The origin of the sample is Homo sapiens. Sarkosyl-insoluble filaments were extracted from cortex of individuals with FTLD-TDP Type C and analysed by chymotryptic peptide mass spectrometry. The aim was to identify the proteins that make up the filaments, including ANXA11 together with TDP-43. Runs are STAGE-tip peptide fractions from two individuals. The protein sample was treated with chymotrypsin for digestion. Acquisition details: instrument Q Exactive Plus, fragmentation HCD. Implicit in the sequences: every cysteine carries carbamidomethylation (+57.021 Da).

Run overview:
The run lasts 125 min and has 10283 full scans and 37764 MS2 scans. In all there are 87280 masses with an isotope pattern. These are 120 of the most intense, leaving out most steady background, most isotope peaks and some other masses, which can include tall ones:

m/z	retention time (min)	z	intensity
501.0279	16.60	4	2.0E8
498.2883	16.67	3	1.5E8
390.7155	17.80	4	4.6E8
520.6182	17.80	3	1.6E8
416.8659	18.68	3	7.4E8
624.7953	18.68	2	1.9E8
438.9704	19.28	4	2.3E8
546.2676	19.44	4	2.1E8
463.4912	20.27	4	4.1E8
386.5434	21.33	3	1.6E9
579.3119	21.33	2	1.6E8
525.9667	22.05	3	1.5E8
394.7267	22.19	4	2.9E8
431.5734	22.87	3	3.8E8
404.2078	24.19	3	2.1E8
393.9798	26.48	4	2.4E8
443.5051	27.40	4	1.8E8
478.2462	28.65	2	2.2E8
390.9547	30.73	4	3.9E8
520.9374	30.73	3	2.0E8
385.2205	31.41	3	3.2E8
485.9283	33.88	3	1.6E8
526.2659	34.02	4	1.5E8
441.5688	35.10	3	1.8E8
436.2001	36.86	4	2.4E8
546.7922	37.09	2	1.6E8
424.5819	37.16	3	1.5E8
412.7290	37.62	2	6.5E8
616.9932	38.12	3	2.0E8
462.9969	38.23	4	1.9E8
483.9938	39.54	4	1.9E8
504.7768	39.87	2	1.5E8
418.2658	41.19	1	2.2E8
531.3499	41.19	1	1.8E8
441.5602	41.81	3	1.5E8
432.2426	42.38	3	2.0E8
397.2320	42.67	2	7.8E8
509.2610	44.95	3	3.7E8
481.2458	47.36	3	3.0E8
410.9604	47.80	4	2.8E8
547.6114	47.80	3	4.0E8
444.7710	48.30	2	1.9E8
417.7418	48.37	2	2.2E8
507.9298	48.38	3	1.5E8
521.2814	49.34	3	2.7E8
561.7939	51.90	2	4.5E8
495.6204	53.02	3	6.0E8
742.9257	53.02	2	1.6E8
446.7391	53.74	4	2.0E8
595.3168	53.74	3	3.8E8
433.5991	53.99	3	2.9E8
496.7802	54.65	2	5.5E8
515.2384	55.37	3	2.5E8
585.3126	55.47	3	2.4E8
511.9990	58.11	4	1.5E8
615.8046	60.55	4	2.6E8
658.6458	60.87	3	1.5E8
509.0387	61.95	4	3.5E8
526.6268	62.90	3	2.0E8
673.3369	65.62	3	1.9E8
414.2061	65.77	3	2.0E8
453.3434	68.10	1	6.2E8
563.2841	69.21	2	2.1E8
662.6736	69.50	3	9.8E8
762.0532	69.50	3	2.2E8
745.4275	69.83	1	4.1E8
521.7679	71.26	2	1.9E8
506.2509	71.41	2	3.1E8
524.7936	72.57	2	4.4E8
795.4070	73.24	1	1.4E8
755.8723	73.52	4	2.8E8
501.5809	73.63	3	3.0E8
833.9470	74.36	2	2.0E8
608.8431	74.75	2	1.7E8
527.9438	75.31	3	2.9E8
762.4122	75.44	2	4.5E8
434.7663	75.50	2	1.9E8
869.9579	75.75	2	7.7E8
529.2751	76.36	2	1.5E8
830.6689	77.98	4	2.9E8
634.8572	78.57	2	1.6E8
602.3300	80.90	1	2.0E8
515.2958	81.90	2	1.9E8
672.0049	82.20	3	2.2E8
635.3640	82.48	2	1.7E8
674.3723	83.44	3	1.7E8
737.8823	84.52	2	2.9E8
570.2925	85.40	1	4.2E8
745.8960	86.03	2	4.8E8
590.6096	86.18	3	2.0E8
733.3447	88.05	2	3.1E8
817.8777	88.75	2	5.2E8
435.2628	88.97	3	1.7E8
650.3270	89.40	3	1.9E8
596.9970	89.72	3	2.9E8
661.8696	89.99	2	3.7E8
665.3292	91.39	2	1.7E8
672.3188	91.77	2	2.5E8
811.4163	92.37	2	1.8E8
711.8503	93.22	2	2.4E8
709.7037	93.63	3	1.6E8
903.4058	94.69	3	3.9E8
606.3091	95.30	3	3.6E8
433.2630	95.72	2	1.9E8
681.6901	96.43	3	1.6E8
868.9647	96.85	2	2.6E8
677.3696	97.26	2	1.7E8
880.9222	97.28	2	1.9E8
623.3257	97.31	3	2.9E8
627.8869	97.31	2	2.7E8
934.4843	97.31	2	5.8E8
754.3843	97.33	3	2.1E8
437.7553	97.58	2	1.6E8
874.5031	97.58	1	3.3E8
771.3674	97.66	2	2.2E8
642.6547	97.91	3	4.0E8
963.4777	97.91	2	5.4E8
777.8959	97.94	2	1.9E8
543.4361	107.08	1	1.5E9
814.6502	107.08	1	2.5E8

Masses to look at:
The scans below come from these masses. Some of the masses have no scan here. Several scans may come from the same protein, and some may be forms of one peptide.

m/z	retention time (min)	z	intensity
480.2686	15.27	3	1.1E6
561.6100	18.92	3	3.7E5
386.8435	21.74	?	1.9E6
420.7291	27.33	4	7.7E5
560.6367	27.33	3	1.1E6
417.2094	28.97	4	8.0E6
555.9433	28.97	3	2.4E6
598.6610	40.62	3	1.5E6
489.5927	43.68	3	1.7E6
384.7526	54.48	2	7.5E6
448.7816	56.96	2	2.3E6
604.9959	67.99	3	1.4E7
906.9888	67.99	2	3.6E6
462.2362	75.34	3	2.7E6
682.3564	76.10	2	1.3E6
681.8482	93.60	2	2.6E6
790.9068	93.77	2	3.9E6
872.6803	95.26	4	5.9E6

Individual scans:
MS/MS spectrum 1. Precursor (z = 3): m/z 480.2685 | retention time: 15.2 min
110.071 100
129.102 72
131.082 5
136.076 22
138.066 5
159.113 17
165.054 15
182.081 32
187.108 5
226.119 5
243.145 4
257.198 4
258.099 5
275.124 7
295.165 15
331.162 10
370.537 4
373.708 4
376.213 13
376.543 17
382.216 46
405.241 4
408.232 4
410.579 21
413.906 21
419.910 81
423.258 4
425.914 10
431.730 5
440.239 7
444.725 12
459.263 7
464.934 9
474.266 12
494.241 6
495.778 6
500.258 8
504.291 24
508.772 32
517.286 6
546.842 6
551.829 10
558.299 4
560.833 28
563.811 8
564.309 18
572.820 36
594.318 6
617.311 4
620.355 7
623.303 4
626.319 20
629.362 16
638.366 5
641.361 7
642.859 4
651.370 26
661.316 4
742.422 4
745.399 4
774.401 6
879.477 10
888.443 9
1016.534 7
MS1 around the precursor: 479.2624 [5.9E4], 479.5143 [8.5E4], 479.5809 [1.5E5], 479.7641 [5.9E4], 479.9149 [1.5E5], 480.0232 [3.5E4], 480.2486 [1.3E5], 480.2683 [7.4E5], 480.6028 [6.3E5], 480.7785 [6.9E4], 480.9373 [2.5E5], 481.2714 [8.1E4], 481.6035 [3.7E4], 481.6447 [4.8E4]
Matched peaks: {"182.08": "y1", "295.17": "y2", "423.26": "y3", "651.37": "y10++", "275.12": "b2", "138.07": "b2++", "661.32": "b5", "331.16": "b5++", "774.40": "b6", "888.44": "b7", "444.73": "b7++", "1016.53": "b8", "508.77": "b8++", "572.82": "b9++", "629.36": "b10++", "642.86": "y10-NH3++", "500.26": "b8-NH3++", "563.81": "b9-H2O++", "564.31": "b9-NH3++", "620.36": "b10-H2O++", "474.27": "precursor-H2O+++", "243.15": "internal NK", "257.20": "internal KK", "110.07": "imm(H)", "136.08": "imm(Y)"}
Putative peptide: HHRTEINKKIY
Conf.: almost certain
From: Large ribosomal subunit protein uL3 (RPL3, P39023)

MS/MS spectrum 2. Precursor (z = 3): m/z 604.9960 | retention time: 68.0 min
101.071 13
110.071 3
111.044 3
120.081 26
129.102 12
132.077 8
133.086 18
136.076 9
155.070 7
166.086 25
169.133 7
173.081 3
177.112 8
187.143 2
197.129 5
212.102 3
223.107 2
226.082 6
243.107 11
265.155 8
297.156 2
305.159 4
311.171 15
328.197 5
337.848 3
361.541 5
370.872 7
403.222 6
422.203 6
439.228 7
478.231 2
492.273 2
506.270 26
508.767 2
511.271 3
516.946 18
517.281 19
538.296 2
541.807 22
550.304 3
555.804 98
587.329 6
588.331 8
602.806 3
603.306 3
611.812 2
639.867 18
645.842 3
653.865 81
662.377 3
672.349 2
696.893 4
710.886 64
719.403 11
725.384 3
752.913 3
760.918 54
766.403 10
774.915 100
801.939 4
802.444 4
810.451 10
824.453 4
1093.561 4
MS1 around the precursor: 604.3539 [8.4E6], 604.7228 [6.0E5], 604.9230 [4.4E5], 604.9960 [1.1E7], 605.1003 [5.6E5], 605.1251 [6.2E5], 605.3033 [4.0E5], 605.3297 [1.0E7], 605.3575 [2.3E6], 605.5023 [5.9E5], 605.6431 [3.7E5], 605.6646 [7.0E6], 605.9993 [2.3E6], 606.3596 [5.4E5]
Matched peaks: {"166.09": "y1", "265.16": "y2", "802.44": "y7", "506.27": "b8++", "555.80": "b9++", "653.87": "b11++", "710.89": "b12++", "774.92": "b13++", "824.45": "b14++", "766.40": "b13-NH3++", "169.13": "internal VP-CO", "197.13": "internal VP", "243.11": "internal NQ", "311.17": "internal PVN", "439.23": "internal PVNQ", "538.30": "internal PVNQV", "101.07": "imm(Q)", "120.08": "imm(F)"}
Putative peptide: ARERLEQQVPVNQVF
Conf.: highly likely
From: Large ribosomal subunit protein uL3 (RPL3, P39023)

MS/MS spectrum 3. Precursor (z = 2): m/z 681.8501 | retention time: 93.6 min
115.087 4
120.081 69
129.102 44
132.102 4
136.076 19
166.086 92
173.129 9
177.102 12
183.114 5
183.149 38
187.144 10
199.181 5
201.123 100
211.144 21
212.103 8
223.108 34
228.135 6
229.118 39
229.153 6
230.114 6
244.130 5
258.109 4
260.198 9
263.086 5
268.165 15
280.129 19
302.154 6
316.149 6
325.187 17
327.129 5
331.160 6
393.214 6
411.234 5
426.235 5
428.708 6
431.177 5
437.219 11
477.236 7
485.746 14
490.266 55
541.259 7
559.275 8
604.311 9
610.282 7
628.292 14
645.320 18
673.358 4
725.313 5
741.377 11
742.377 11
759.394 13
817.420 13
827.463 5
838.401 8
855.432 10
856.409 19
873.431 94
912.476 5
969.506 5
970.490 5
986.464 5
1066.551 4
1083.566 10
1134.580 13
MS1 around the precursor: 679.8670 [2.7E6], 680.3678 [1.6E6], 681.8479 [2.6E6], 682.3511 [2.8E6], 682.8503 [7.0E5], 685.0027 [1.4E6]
Matched peaks: {"166.09": "y1", "223.11": "y2", "280.13": "y3", "393.21": "y4", "490.27": "y5", "604.31": "y6", "1134.58": "y11", "229.12": "b2", "316.15": "b3", "431.18": "b4", "559.28": "b5", "759.39": "b7", "873.43": "b8", "437.22": "b8++", "970.49": "b9", "485.75": "b9++", "1083.57": "b10", "541.26": "b5-H2O", "628.29": "b6-H2O", "741.38": "b7-H2O", "856.41": "b8-NH3", "428.71": "b8-NH3++", "477.24": "b9-NH3++", "1066.55": "b10-NH3", "201.12": "a2", "183.15": "internal PL-CO", "211.14": "internal PL", "212.10": "internal NP", "228.14": "internal IN", "244.13": "internal DK", "268.17": "internal PLG", "325.19": "internal INP", "331.16": "internal SDK", "120.08": "imm(F)"}
Putative peptide: DLSDKSINPLGGF
Conf.: almost certain
From: Large ribosomal subunit protein uL3 (RPL3, P39023)

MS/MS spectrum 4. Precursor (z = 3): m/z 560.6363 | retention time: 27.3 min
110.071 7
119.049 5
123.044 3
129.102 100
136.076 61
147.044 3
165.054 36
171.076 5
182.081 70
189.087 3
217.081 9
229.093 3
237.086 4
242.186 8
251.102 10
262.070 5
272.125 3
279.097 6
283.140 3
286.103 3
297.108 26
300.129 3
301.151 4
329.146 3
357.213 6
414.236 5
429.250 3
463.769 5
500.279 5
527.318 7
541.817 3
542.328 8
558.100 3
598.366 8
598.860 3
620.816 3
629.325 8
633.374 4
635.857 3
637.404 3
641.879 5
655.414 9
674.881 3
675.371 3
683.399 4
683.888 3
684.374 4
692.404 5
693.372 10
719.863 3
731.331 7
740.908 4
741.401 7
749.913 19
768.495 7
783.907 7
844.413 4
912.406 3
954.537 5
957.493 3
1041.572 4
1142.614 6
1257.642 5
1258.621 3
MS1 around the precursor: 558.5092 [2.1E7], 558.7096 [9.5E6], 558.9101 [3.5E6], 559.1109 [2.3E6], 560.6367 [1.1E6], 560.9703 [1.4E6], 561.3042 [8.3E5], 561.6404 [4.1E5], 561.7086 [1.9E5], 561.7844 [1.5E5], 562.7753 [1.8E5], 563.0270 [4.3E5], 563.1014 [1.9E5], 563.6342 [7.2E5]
Matched peaks: {"182.08": "y1", "297.11": "y2", "912.41": "y8", "719.86": "y13++", "783.91": "y14++", "242.19": "b2", "357.21": "b3", "414.24": "b4", "542.33": "b5", "655.41": "b6", "768.50": "b7", "598.37": "b11++", "641.88": "b12++", "692.40": "b13++", "749.91": "b14++", "279.10": "y2-H2O", "637.40": "b6-H2O", "683.40": "b13-H2O++", "683.89": "b13-NH3++", "740.91": "b14-H2O++", "741.40": "b14-NH3++", "171.08": "internal ST-H2O", "189.09": "internal ST", "217.08": "internal TD", "229.09": "internal NN", "300.13": "internal NNA", "301.15": "internal KDG", "136.08": "imm(Y)"}
Putative peptide: IKDGKLIKNNASTDY
Conf.: almost certain
From: Large ribosomal subunit protein uL3 (RPL3, P39023)

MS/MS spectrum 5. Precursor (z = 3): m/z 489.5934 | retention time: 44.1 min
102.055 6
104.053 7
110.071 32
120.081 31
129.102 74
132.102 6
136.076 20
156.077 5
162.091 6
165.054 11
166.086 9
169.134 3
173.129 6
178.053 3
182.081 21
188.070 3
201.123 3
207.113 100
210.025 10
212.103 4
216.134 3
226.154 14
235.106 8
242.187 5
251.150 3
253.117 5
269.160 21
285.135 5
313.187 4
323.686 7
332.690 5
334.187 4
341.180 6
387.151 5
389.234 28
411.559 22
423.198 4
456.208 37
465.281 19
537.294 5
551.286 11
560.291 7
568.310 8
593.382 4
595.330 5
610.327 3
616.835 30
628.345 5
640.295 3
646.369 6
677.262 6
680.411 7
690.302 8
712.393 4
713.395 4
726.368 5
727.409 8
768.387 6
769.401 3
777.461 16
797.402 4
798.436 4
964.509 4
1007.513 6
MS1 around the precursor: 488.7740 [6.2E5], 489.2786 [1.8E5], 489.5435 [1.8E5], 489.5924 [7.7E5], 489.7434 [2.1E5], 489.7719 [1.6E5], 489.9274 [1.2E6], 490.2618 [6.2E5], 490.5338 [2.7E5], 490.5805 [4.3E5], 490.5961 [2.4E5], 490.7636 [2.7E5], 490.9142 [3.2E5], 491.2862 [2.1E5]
Matched peaks: {"132.10": "y1", "269.16": "y2", "465.28": "y4", "593.38": "y5", "680.41": "y6", "777.46": "y7", "389.23": "y7++", "1007.51": "y9", "568.31": "y10++", "616.84": "y11++", "411.56": "y11+++", "235.11": "b2", "690.30": "b6", "251.15": "y2-H2O", "207.11": "a2", "216.13": "internal SK", "226.15": "internal PK", "313.19": "internal PSK", "334.19": "internal PVH", "341.18": "internal PKD", "456.21": "internal PKDD", "640.30": "internal PKDDPS", "646.37": "internal PSKPVH", "110.07": "imm(H)", "120.08": "imm(F)"}
Putative peptide: SFPKDDPSKPVHL
Conf.: almost certain
From: Large ribosomal subunit protein uL3 (RPL3, P39023)

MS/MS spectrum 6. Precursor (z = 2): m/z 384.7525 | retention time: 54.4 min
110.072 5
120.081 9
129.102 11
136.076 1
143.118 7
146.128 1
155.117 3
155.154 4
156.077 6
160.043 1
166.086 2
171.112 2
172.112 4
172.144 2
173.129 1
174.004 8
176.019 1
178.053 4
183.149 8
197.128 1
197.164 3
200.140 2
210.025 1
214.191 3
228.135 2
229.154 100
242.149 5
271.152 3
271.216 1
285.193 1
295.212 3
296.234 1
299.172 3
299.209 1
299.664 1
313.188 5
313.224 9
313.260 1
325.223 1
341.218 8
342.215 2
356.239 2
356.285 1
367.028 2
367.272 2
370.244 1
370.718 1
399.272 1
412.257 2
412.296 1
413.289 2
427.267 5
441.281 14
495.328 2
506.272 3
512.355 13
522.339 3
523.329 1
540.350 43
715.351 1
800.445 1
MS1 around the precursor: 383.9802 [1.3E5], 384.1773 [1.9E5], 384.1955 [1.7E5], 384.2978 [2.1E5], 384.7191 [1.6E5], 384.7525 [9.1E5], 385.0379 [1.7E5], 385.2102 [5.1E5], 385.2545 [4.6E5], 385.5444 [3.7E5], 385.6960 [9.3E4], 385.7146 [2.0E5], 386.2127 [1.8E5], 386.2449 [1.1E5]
Matched peaks: {"229.15": "y2", "200.14": "b2", "313.22": "b3", "370.24": "b4", "441.28": "b5", "540.35": "b6", "295.21": "b3-H2O", "522.34": "b6-H2O", "523.33": "b6-NH3", "172.14": "a2", "413.29": "a5", "512.36": "a6", "143.12": "internal IG-CO", "171.11": "internal IG", "197.13": "internal VP", "228.14": "internal GAV", "242.15": "internal AIG", "313.19": "internal AIGA", "341.22": "internal IGAV"}
Putative peptide: KAIGAVPL
Conf.: almost certain
From: Cathepsin D (CTSD, P07339)

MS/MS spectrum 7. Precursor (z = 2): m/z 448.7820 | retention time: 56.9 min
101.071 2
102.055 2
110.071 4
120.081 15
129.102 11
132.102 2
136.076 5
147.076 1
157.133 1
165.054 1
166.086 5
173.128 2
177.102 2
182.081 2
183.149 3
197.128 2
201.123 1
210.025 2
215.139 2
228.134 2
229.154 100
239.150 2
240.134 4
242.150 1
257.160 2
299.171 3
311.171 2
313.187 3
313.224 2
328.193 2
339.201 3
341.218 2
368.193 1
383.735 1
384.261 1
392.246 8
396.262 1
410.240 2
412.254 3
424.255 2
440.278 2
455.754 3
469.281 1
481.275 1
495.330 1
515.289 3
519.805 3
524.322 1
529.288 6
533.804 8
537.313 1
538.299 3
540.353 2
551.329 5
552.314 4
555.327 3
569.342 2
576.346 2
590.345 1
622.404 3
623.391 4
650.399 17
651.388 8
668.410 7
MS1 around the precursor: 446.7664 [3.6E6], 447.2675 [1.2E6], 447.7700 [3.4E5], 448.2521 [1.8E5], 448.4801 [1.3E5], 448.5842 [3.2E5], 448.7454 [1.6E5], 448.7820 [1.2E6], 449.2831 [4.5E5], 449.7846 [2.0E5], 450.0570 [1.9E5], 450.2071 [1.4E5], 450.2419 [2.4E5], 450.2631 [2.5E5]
Compared with scan 6, this peptide measures about 128.06 Da heavier. Shared peaks include that scan's y2. Shifted by that mass: that scan's b2 to 328.19 (b3 here), b5 to 569.34 (b6 here), b6 to 668.41 (b7 here).
Matched peaks: {"132.10": "y1", "229.15": "y2", "257.16": "b2", "328.19": "b3", "569.34": "b6", "668.41": "b7", "239.15": "b2-H2O", "240.13": "b2-NH3", "311.17": "b3-NH3", "424.26": "b4-NH3", "481.28": "b5-NH3", "551.33": "b6-H2O", "552.31": "b6-NH3", "650.40": "b7-H2O", "651.39": "b7-NH3", "101.07": "a1", "197.13": "internal VP", "228.13": "internal GAV", "242.15": "internal AIG", "313.19": "internal AIGA", "313.22": "internal KAI", "341.22": "internal IGAV"}
Putative peptide: QKAIGAVPL
Conf.: almost certain
From: Cathepsin D (CTSD, P07339)

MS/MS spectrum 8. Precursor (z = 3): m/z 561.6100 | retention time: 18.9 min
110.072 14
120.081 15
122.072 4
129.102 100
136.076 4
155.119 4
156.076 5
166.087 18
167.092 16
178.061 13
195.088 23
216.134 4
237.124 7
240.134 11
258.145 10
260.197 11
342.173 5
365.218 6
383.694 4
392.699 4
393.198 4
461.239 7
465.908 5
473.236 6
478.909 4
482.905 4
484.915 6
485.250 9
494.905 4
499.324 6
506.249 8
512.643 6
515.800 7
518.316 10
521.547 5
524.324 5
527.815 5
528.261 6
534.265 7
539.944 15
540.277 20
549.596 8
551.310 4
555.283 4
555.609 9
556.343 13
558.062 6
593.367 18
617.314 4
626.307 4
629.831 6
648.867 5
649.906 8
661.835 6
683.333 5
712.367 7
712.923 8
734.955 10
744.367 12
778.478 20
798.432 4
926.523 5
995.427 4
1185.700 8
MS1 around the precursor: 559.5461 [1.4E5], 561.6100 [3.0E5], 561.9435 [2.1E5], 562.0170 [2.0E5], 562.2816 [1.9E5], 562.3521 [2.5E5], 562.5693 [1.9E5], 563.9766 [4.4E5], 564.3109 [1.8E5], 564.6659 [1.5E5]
Matched peaks: {"166.09": "y1", "237.12": "y2", "365.22": "y3", "744.37": "y12++", "195.09": "b2", "555.28": "b5", "683.33": "b6", "342.17": "b6++", "392.70": "b7++", "712.37": "y12-CH4SO++", "383.69": "b7-H2O++", "167.09": "a2", "539.94": "precursor-CH4SO+++", "555.61": "precursor-NH3+++", "110.07": "imm(H)", "120.08": "imm(F)", "393.20": "b7++ isotope", "540.28": "precursor-CH4SO+++ isotope"}
Putative peptide: GHGRFQTM[+15.9949]EEKKAF as its M+1 isotope
Conf.: almost certain
From: Large ribosomal subunit protein uL3 (RPL3, P39023)

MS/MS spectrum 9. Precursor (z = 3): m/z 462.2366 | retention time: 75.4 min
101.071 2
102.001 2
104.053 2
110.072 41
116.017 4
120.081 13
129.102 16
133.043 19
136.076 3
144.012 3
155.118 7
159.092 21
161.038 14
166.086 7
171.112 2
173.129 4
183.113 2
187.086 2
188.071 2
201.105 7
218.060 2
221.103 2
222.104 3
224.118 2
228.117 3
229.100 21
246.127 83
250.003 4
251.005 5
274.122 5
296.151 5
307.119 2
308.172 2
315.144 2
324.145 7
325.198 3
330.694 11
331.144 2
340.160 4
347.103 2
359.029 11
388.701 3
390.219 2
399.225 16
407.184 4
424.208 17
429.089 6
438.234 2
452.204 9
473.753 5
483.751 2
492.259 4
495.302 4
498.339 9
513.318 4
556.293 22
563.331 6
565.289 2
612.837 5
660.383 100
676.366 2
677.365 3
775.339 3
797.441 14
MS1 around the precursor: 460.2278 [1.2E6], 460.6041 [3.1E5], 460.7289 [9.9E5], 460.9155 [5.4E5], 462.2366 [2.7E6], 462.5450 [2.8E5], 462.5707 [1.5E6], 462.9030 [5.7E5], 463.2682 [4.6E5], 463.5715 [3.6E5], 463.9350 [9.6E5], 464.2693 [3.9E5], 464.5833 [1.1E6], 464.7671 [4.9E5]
Matched peaks: {"166.09": "y1", "563.33": "y5", "660.38": "y6", "330.69": "y6++", "797.44": "y7", "399.23": "y7++", "492.26": "y8++", "556.29": "y10++", "612.84": "y11++", "274.12": "b2", "331.14": "b3", "483.75": "y8-NH3++", "133.04": "a1", "246.13": "a2", "171.11": "internal IG", "296.15": "internal WH-CO", "315.14": "internal GAW", "324.15": "internal WH", "325.20": "internal PAR", "452.20": "internal GAWH", "495.30": "internal PARVA", "110.07": "imm(H)", "120.08": "imm(F)", "159.09": "imm(W)"}
Putative peptide: CIGAWHPARVAF
Conf.: almost certain
From: Large ribosomal subunit protein uL3 (RPL3, P39023)

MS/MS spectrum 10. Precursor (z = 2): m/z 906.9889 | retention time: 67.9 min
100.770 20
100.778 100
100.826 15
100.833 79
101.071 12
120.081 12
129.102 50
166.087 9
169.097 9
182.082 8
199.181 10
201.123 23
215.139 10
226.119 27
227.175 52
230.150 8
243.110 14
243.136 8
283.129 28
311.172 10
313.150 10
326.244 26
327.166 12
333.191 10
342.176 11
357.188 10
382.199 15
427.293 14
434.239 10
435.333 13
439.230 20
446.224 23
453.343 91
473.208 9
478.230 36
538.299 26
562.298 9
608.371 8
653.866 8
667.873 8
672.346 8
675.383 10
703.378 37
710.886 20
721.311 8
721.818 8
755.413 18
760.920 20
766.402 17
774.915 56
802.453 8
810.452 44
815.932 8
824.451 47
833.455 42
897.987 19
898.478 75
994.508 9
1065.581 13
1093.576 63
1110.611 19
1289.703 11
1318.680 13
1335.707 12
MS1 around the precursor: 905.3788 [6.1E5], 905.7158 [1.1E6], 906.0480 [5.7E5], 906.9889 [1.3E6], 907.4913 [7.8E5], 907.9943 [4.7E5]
The same neutral mass as scan 2, at another charge and at about the same time. Shared peaks include that scan's b11++, b12++, b13++, b14++, y1 and y7.
Matched peaks: {"166.09": "y1", "703.38": "y6", "802.45": "y7", "357.19": "b3", "755.41": "b6", "1110.61": "b9", "653.87": "b11++", "710.89": "b12++", "774.92": "b13++", "824.45": "b14++", "994.51": "b8-NH3", "1093.58": "b9-NH3", "1289.70": "b11-NH3", "766.40": "b13-NH3++", "815.93": "b14-NH3++", "897.99": "precursor-H2O++", "898.48": "precursor-NH3++", "311.17": "internal PVN", "342.18": "internal VNQ", "439.23": "internal PVNQ", "538.30": "internal PVNQV", "101.07": "imm(Q)", "120.08": "imm(F)"}
Putative peptide: ARERLEQQVPVNQVF
Conf.: almost certain
From: Large ribosomal subunit protein uL3 (RPL3, P39023)

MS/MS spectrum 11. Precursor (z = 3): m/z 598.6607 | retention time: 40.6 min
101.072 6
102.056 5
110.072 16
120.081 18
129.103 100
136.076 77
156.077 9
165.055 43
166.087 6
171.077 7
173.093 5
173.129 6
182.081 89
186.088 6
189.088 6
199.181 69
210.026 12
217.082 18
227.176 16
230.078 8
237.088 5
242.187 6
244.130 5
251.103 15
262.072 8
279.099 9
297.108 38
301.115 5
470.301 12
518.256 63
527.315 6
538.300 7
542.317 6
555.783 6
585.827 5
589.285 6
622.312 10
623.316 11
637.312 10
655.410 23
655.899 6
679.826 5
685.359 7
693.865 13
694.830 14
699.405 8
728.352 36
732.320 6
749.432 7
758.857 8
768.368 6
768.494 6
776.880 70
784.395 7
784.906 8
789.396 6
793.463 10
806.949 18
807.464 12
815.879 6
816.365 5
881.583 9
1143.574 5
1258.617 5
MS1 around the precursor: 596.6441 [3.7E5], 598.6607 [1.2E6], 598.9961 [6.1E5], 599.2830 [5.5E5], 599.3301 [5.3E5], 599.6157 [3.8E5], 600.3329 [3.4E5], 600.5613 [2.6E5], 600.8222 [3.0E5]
Matched peaks: {"182.08": "y1", "297.11": "y2", "784.40": "y14++", "227.18": "b2", "470.30": "b4", "527.32": "b5", "655.41": "b6", "768.49": "b7", "881.58": "b8", "749.43": "b14++", "806.95": "b15++", "279.10": "y2-H2O", "199.18": "a2", "301.12": "internal NN[+0.9840]A", "136.08": "imm(Y)"}
Putative peptide: LIKDGKLIKNN[+0.9840]ASTDY
Conf.: about even
Other candidates: LIKDGKLIKN[+0.9840]NASTDY - about even
The doubt is over which residue is modified.
From: Large ribosomal subunit protein uL3 (RPL3, P39023)

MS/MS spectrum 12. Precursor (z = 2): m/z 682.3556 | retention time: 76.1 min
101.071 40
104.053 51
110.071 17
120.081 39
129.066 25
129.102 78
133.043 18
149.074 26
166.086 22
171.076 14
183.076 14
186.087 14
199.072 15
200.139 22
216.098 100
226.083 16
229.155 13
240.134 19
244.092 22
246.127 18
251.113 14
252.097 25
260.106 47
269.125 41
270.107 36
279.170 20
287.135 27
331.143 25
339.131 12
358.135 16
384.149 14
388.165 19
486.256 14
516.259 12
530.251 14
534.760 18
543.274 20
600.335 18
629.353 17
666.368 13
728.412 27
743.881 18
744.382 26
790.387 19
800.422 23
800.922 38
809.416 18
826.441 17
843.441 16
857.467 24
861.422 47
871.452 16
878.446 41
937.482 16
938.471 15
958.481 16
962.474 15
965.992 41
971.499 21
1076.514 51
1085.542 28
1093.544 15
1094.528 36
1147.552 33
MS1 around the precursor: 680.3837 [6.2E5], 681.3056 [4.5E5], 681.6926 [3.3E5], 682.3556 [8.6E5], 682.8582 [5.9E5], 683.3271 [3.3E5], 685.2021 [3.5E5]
Matched peaks: {"166.09": "y1", "279.17": "y2", "260.11": "b2", "388.17": "b3", "516.26": "b4", "728.41": "b6", "843.44": "b7", "971.50": "b8", "486.26": "b8++", "1085.54": "b9", "543.27": "b9++", "534.76": "b9-NH3++", "358.14": "internal DQN", "101.07": "imm(Q)", "104.05": "imm(M)", "120.08": "imm(F)"}
Putative peptide: MQQKLVDQNIF
Conf.: almost certain
From: Cathepsin D (CTSD, P07339)

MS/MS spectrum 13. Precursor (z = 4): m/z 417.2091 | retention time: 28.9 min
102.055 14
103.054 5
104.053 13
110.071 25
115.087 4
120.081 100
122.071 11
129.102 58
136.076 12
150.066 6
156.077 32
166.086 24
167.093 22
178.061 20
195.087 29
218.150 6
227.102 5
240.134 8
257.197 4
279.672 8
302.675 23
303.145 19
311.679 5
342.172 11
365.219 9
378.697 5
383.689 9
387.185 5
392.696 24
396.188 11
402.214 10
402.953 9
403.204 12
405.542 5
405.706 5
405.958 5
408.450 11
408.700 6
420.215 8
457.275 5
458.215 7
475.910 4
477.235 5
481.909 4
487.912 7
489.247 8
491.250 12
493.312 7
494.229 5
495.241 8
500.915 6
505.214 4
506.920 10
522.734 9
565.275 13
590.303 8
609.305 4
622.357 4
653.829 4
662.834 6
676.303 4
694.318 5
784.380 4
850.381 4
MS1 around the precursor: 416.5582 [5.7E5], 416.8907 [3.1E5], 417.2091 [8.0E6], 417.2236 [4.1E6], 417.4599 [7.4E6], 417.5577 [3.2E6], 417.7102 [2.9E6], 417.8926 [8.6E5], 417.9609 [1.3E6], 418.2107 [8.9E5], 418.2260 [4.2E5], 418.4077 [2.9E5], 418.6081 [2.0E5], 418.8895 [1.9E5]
Matched peaks: {"166.09": "y1", "365.22": "y3", "493.31": "y4", "622.36": "y5", "311.68": "y5++", "420.22": "y10+++", "491.25": "y12+++", "402.95": "y13++++", "195.09": "b2", "342.17": "b6++", "784.38": "b7", "392.70": "b7++", "458.22": "b8++", "522.73": "b9++", "477.24": "b12+++", "500.92": "b13+++", "302.68": "y5-H2O++", "383.69": "b7-H2O++", "167.09": "a2", "257.20": "internal KK", "387.19": "internal EEK", "457.28": "internal EKKA", "102.06": "imm(E)", "104.05": "imm(M)", "110.07": "imm(H)", "120.08": "imm(F)", "403.20": "y13++++ isotope"}
Putative peptide: GHGRFQTMEEKKAF
Conf.: almost certain
From: Large ribosomal subunit protein uL3 (RPL3, P39023)

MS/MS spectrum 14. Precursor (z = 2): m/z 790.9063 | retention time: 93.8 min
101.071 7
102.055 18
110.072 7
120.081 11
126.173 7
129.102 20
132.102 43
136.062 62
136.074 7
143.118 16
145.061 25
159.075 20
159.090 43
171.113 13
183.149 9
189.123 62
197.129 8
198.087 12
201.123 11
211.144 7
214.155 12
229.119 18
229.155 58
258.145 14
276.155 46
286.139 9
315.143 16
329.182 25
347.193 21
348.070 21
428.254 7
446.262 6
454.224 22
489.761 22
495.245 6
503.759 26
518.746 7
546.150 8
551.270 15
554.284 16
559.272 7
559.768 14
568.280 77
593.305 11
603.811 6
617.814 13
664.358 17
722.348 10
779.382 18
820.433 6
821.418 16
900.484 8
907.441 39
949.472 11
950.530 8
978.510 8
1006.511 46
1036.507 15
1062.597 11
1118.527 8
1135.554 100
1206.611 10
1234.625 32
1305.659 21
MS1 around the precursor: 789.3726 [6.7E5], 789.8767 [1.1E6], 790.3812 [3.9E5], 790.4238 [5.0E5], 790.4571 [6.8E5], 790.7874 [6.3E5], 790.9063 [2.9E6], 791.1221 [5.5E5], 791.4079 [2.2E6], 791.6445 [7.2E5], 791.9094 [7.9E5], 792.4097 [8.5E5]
Matched peaks: {"132.10": "y1", "189.12": "y2", "276.16": "y3", "347.19": "y4", "446.26": "y5", "315.14": "b2", "551.27": "b4", "664.36": "b5", "779.38": "b6", "907.44": "b7", "454.22": "b7++", "1006.51": "b8", "503.76": "b8++", "1135.55": "b9", "568.28": "b9++", "1234.63": "b10", "617.81": "b10++", "1305.66": "b11", "171.11": "y2-H2O", "258.15": "y3-H2O", "329.18": "y4-H2O", "428.25": "y5-H2O", "495.25": "b8-NH3++", "1118.53": "b9-NH3", "559.27": "b9-H2O++", "559.77": "b9-NH3++", "978.51": "a8", "145.06": "internal SG", "159.08": "internal AS", "201.12": "internal LD-CO", "229.12": "internal LD", "101.07": "imm(Q)", "102.06": "imm(E)", "110.07": "imm(H)", "159.09": "imm(W)"}
Putative peptide: WQVHLDQVEVASGL
Conf.: almost certain
From: Cathepsin D (CTSD, P07339)

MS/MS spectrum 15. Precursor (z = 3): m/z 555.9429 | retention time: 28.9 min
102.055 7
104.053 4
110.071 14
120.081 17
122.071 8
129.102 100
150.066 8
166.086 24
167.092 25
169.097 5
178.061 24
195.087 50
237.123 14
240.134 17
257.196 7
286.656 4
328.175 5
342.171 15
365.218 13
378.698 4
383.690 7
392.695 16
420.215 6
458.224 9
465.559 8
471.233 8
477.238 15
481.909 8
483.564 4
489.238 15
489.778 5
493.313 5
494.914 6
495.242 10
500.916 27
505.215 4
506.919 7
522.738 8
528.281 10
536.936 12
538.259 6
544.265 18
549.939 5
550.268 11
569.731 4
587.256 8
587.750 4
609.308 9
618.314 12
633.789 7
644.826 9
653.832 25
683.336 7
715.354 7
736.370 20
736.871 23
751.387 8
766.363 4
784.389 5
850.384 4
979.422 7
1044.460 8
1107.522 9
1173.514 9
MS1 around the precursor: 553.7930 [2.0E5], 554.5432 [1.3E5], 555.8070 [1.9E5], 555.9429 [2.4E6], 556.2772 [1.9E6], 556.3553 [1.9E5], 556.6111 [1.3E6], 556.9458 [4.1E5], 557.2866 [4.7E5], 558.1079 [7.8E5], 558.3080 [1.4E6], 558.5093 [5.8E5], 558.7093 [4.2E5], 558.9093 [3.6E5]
The same neutral mass as scan 13, in a different charge state and at about the same time. Shared peaks include scan 13's b2, b6++, b7, b7++, b9++, y1, y3 and y4.
Matched peaks: {"166.09": "y1", "237.12": "y2", "365.22": "y3", "493.31": "y4", "751.39": "y6", "736.37": "y12++", "536.94": "y13+++", "195.09": "b2", "683.34": "b6", "342.17": "b6++", "784.39": "b7", "392.70": "b7++", "1044.46": "b9", "522.74": "b9++", "1173.51": "b10", "587.26": "b10++", "715.35": "b12++", "766.36": "b7-H2O", "383.69": "b7-H2O++", "167.09": "a2", "549.94": "precursor-H2O+++", "550.27": "precursor-NH3+++", "257.20": "internal KK", "102.06": "imm(E)", "104.05": "imm(M)", "110.07": "imm(H)", "120.08": "imm(F)", "736.87": "y12++ isotope"}
Putative peptide: GHGRFQTMEEKKAF
Conf.: almost certain
From: Large ribosomal subunit protein uL3 (RPL3, P39023)

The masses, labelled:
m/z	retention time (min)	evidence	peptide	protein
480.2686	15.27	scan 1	HHRTEINKKIY	RPL3
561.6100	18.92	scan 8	GHGRFQTM[+15.9949]EEKKAF as its M+1 isotope	RPL3
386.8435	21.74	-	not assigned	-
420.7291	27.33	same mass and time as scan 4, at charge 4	IKDGKLIKNNASTDY	RPL3
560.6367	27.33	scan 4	IKDGKLIKNNASTDY	RPL3
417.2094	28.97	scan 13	GHGRFQTMEEKKAF	RPL3
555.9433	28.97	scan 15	GHGRFQTMEEKKAF	RPL3
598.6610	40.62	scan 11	LIKDGKLIKNN[+0.9840]ASTDY (site uncertain)	RPL3
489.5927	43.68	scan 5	SFPKDDPSKPVHL	RPL3
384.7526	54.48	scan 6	KAIGAVPL	CTSD
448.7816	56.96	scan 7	QKAIGAVPL	CTSD
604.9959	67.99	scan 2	ARERLEQQVPVNQVF	RPL3
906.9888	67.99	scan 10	ARERLEQQVPVNQVF	RPL3
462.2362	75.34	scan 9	CIGAWHPARVAF	RPL3
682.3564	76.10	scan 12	MQQKLVDQNIF	CTSD
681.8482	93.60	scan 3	DLSDKSINPLGGF	RPL3
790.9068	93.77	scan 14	WQVHLDQVEVASGL	CTSD
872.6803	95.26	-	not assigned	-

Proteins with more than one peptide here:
- Scans 1, 2, 3, 4, 5, 8, 9, 10, 11, 13 and 15: 8 peptides of Large ribosomal subunit protein uL3 (RPL3, P39023). These scans cover residues 31-43, 197-211, 253-264, 275-285, 292-320 and 375-388 of its 403 residues.
- Scans 6, 7, 12 and 14: 4 peptides of Cathepsin D (CTSD, P07339). These scans cover residues 219-229, 270-283 and 312-320 of its 412 residues.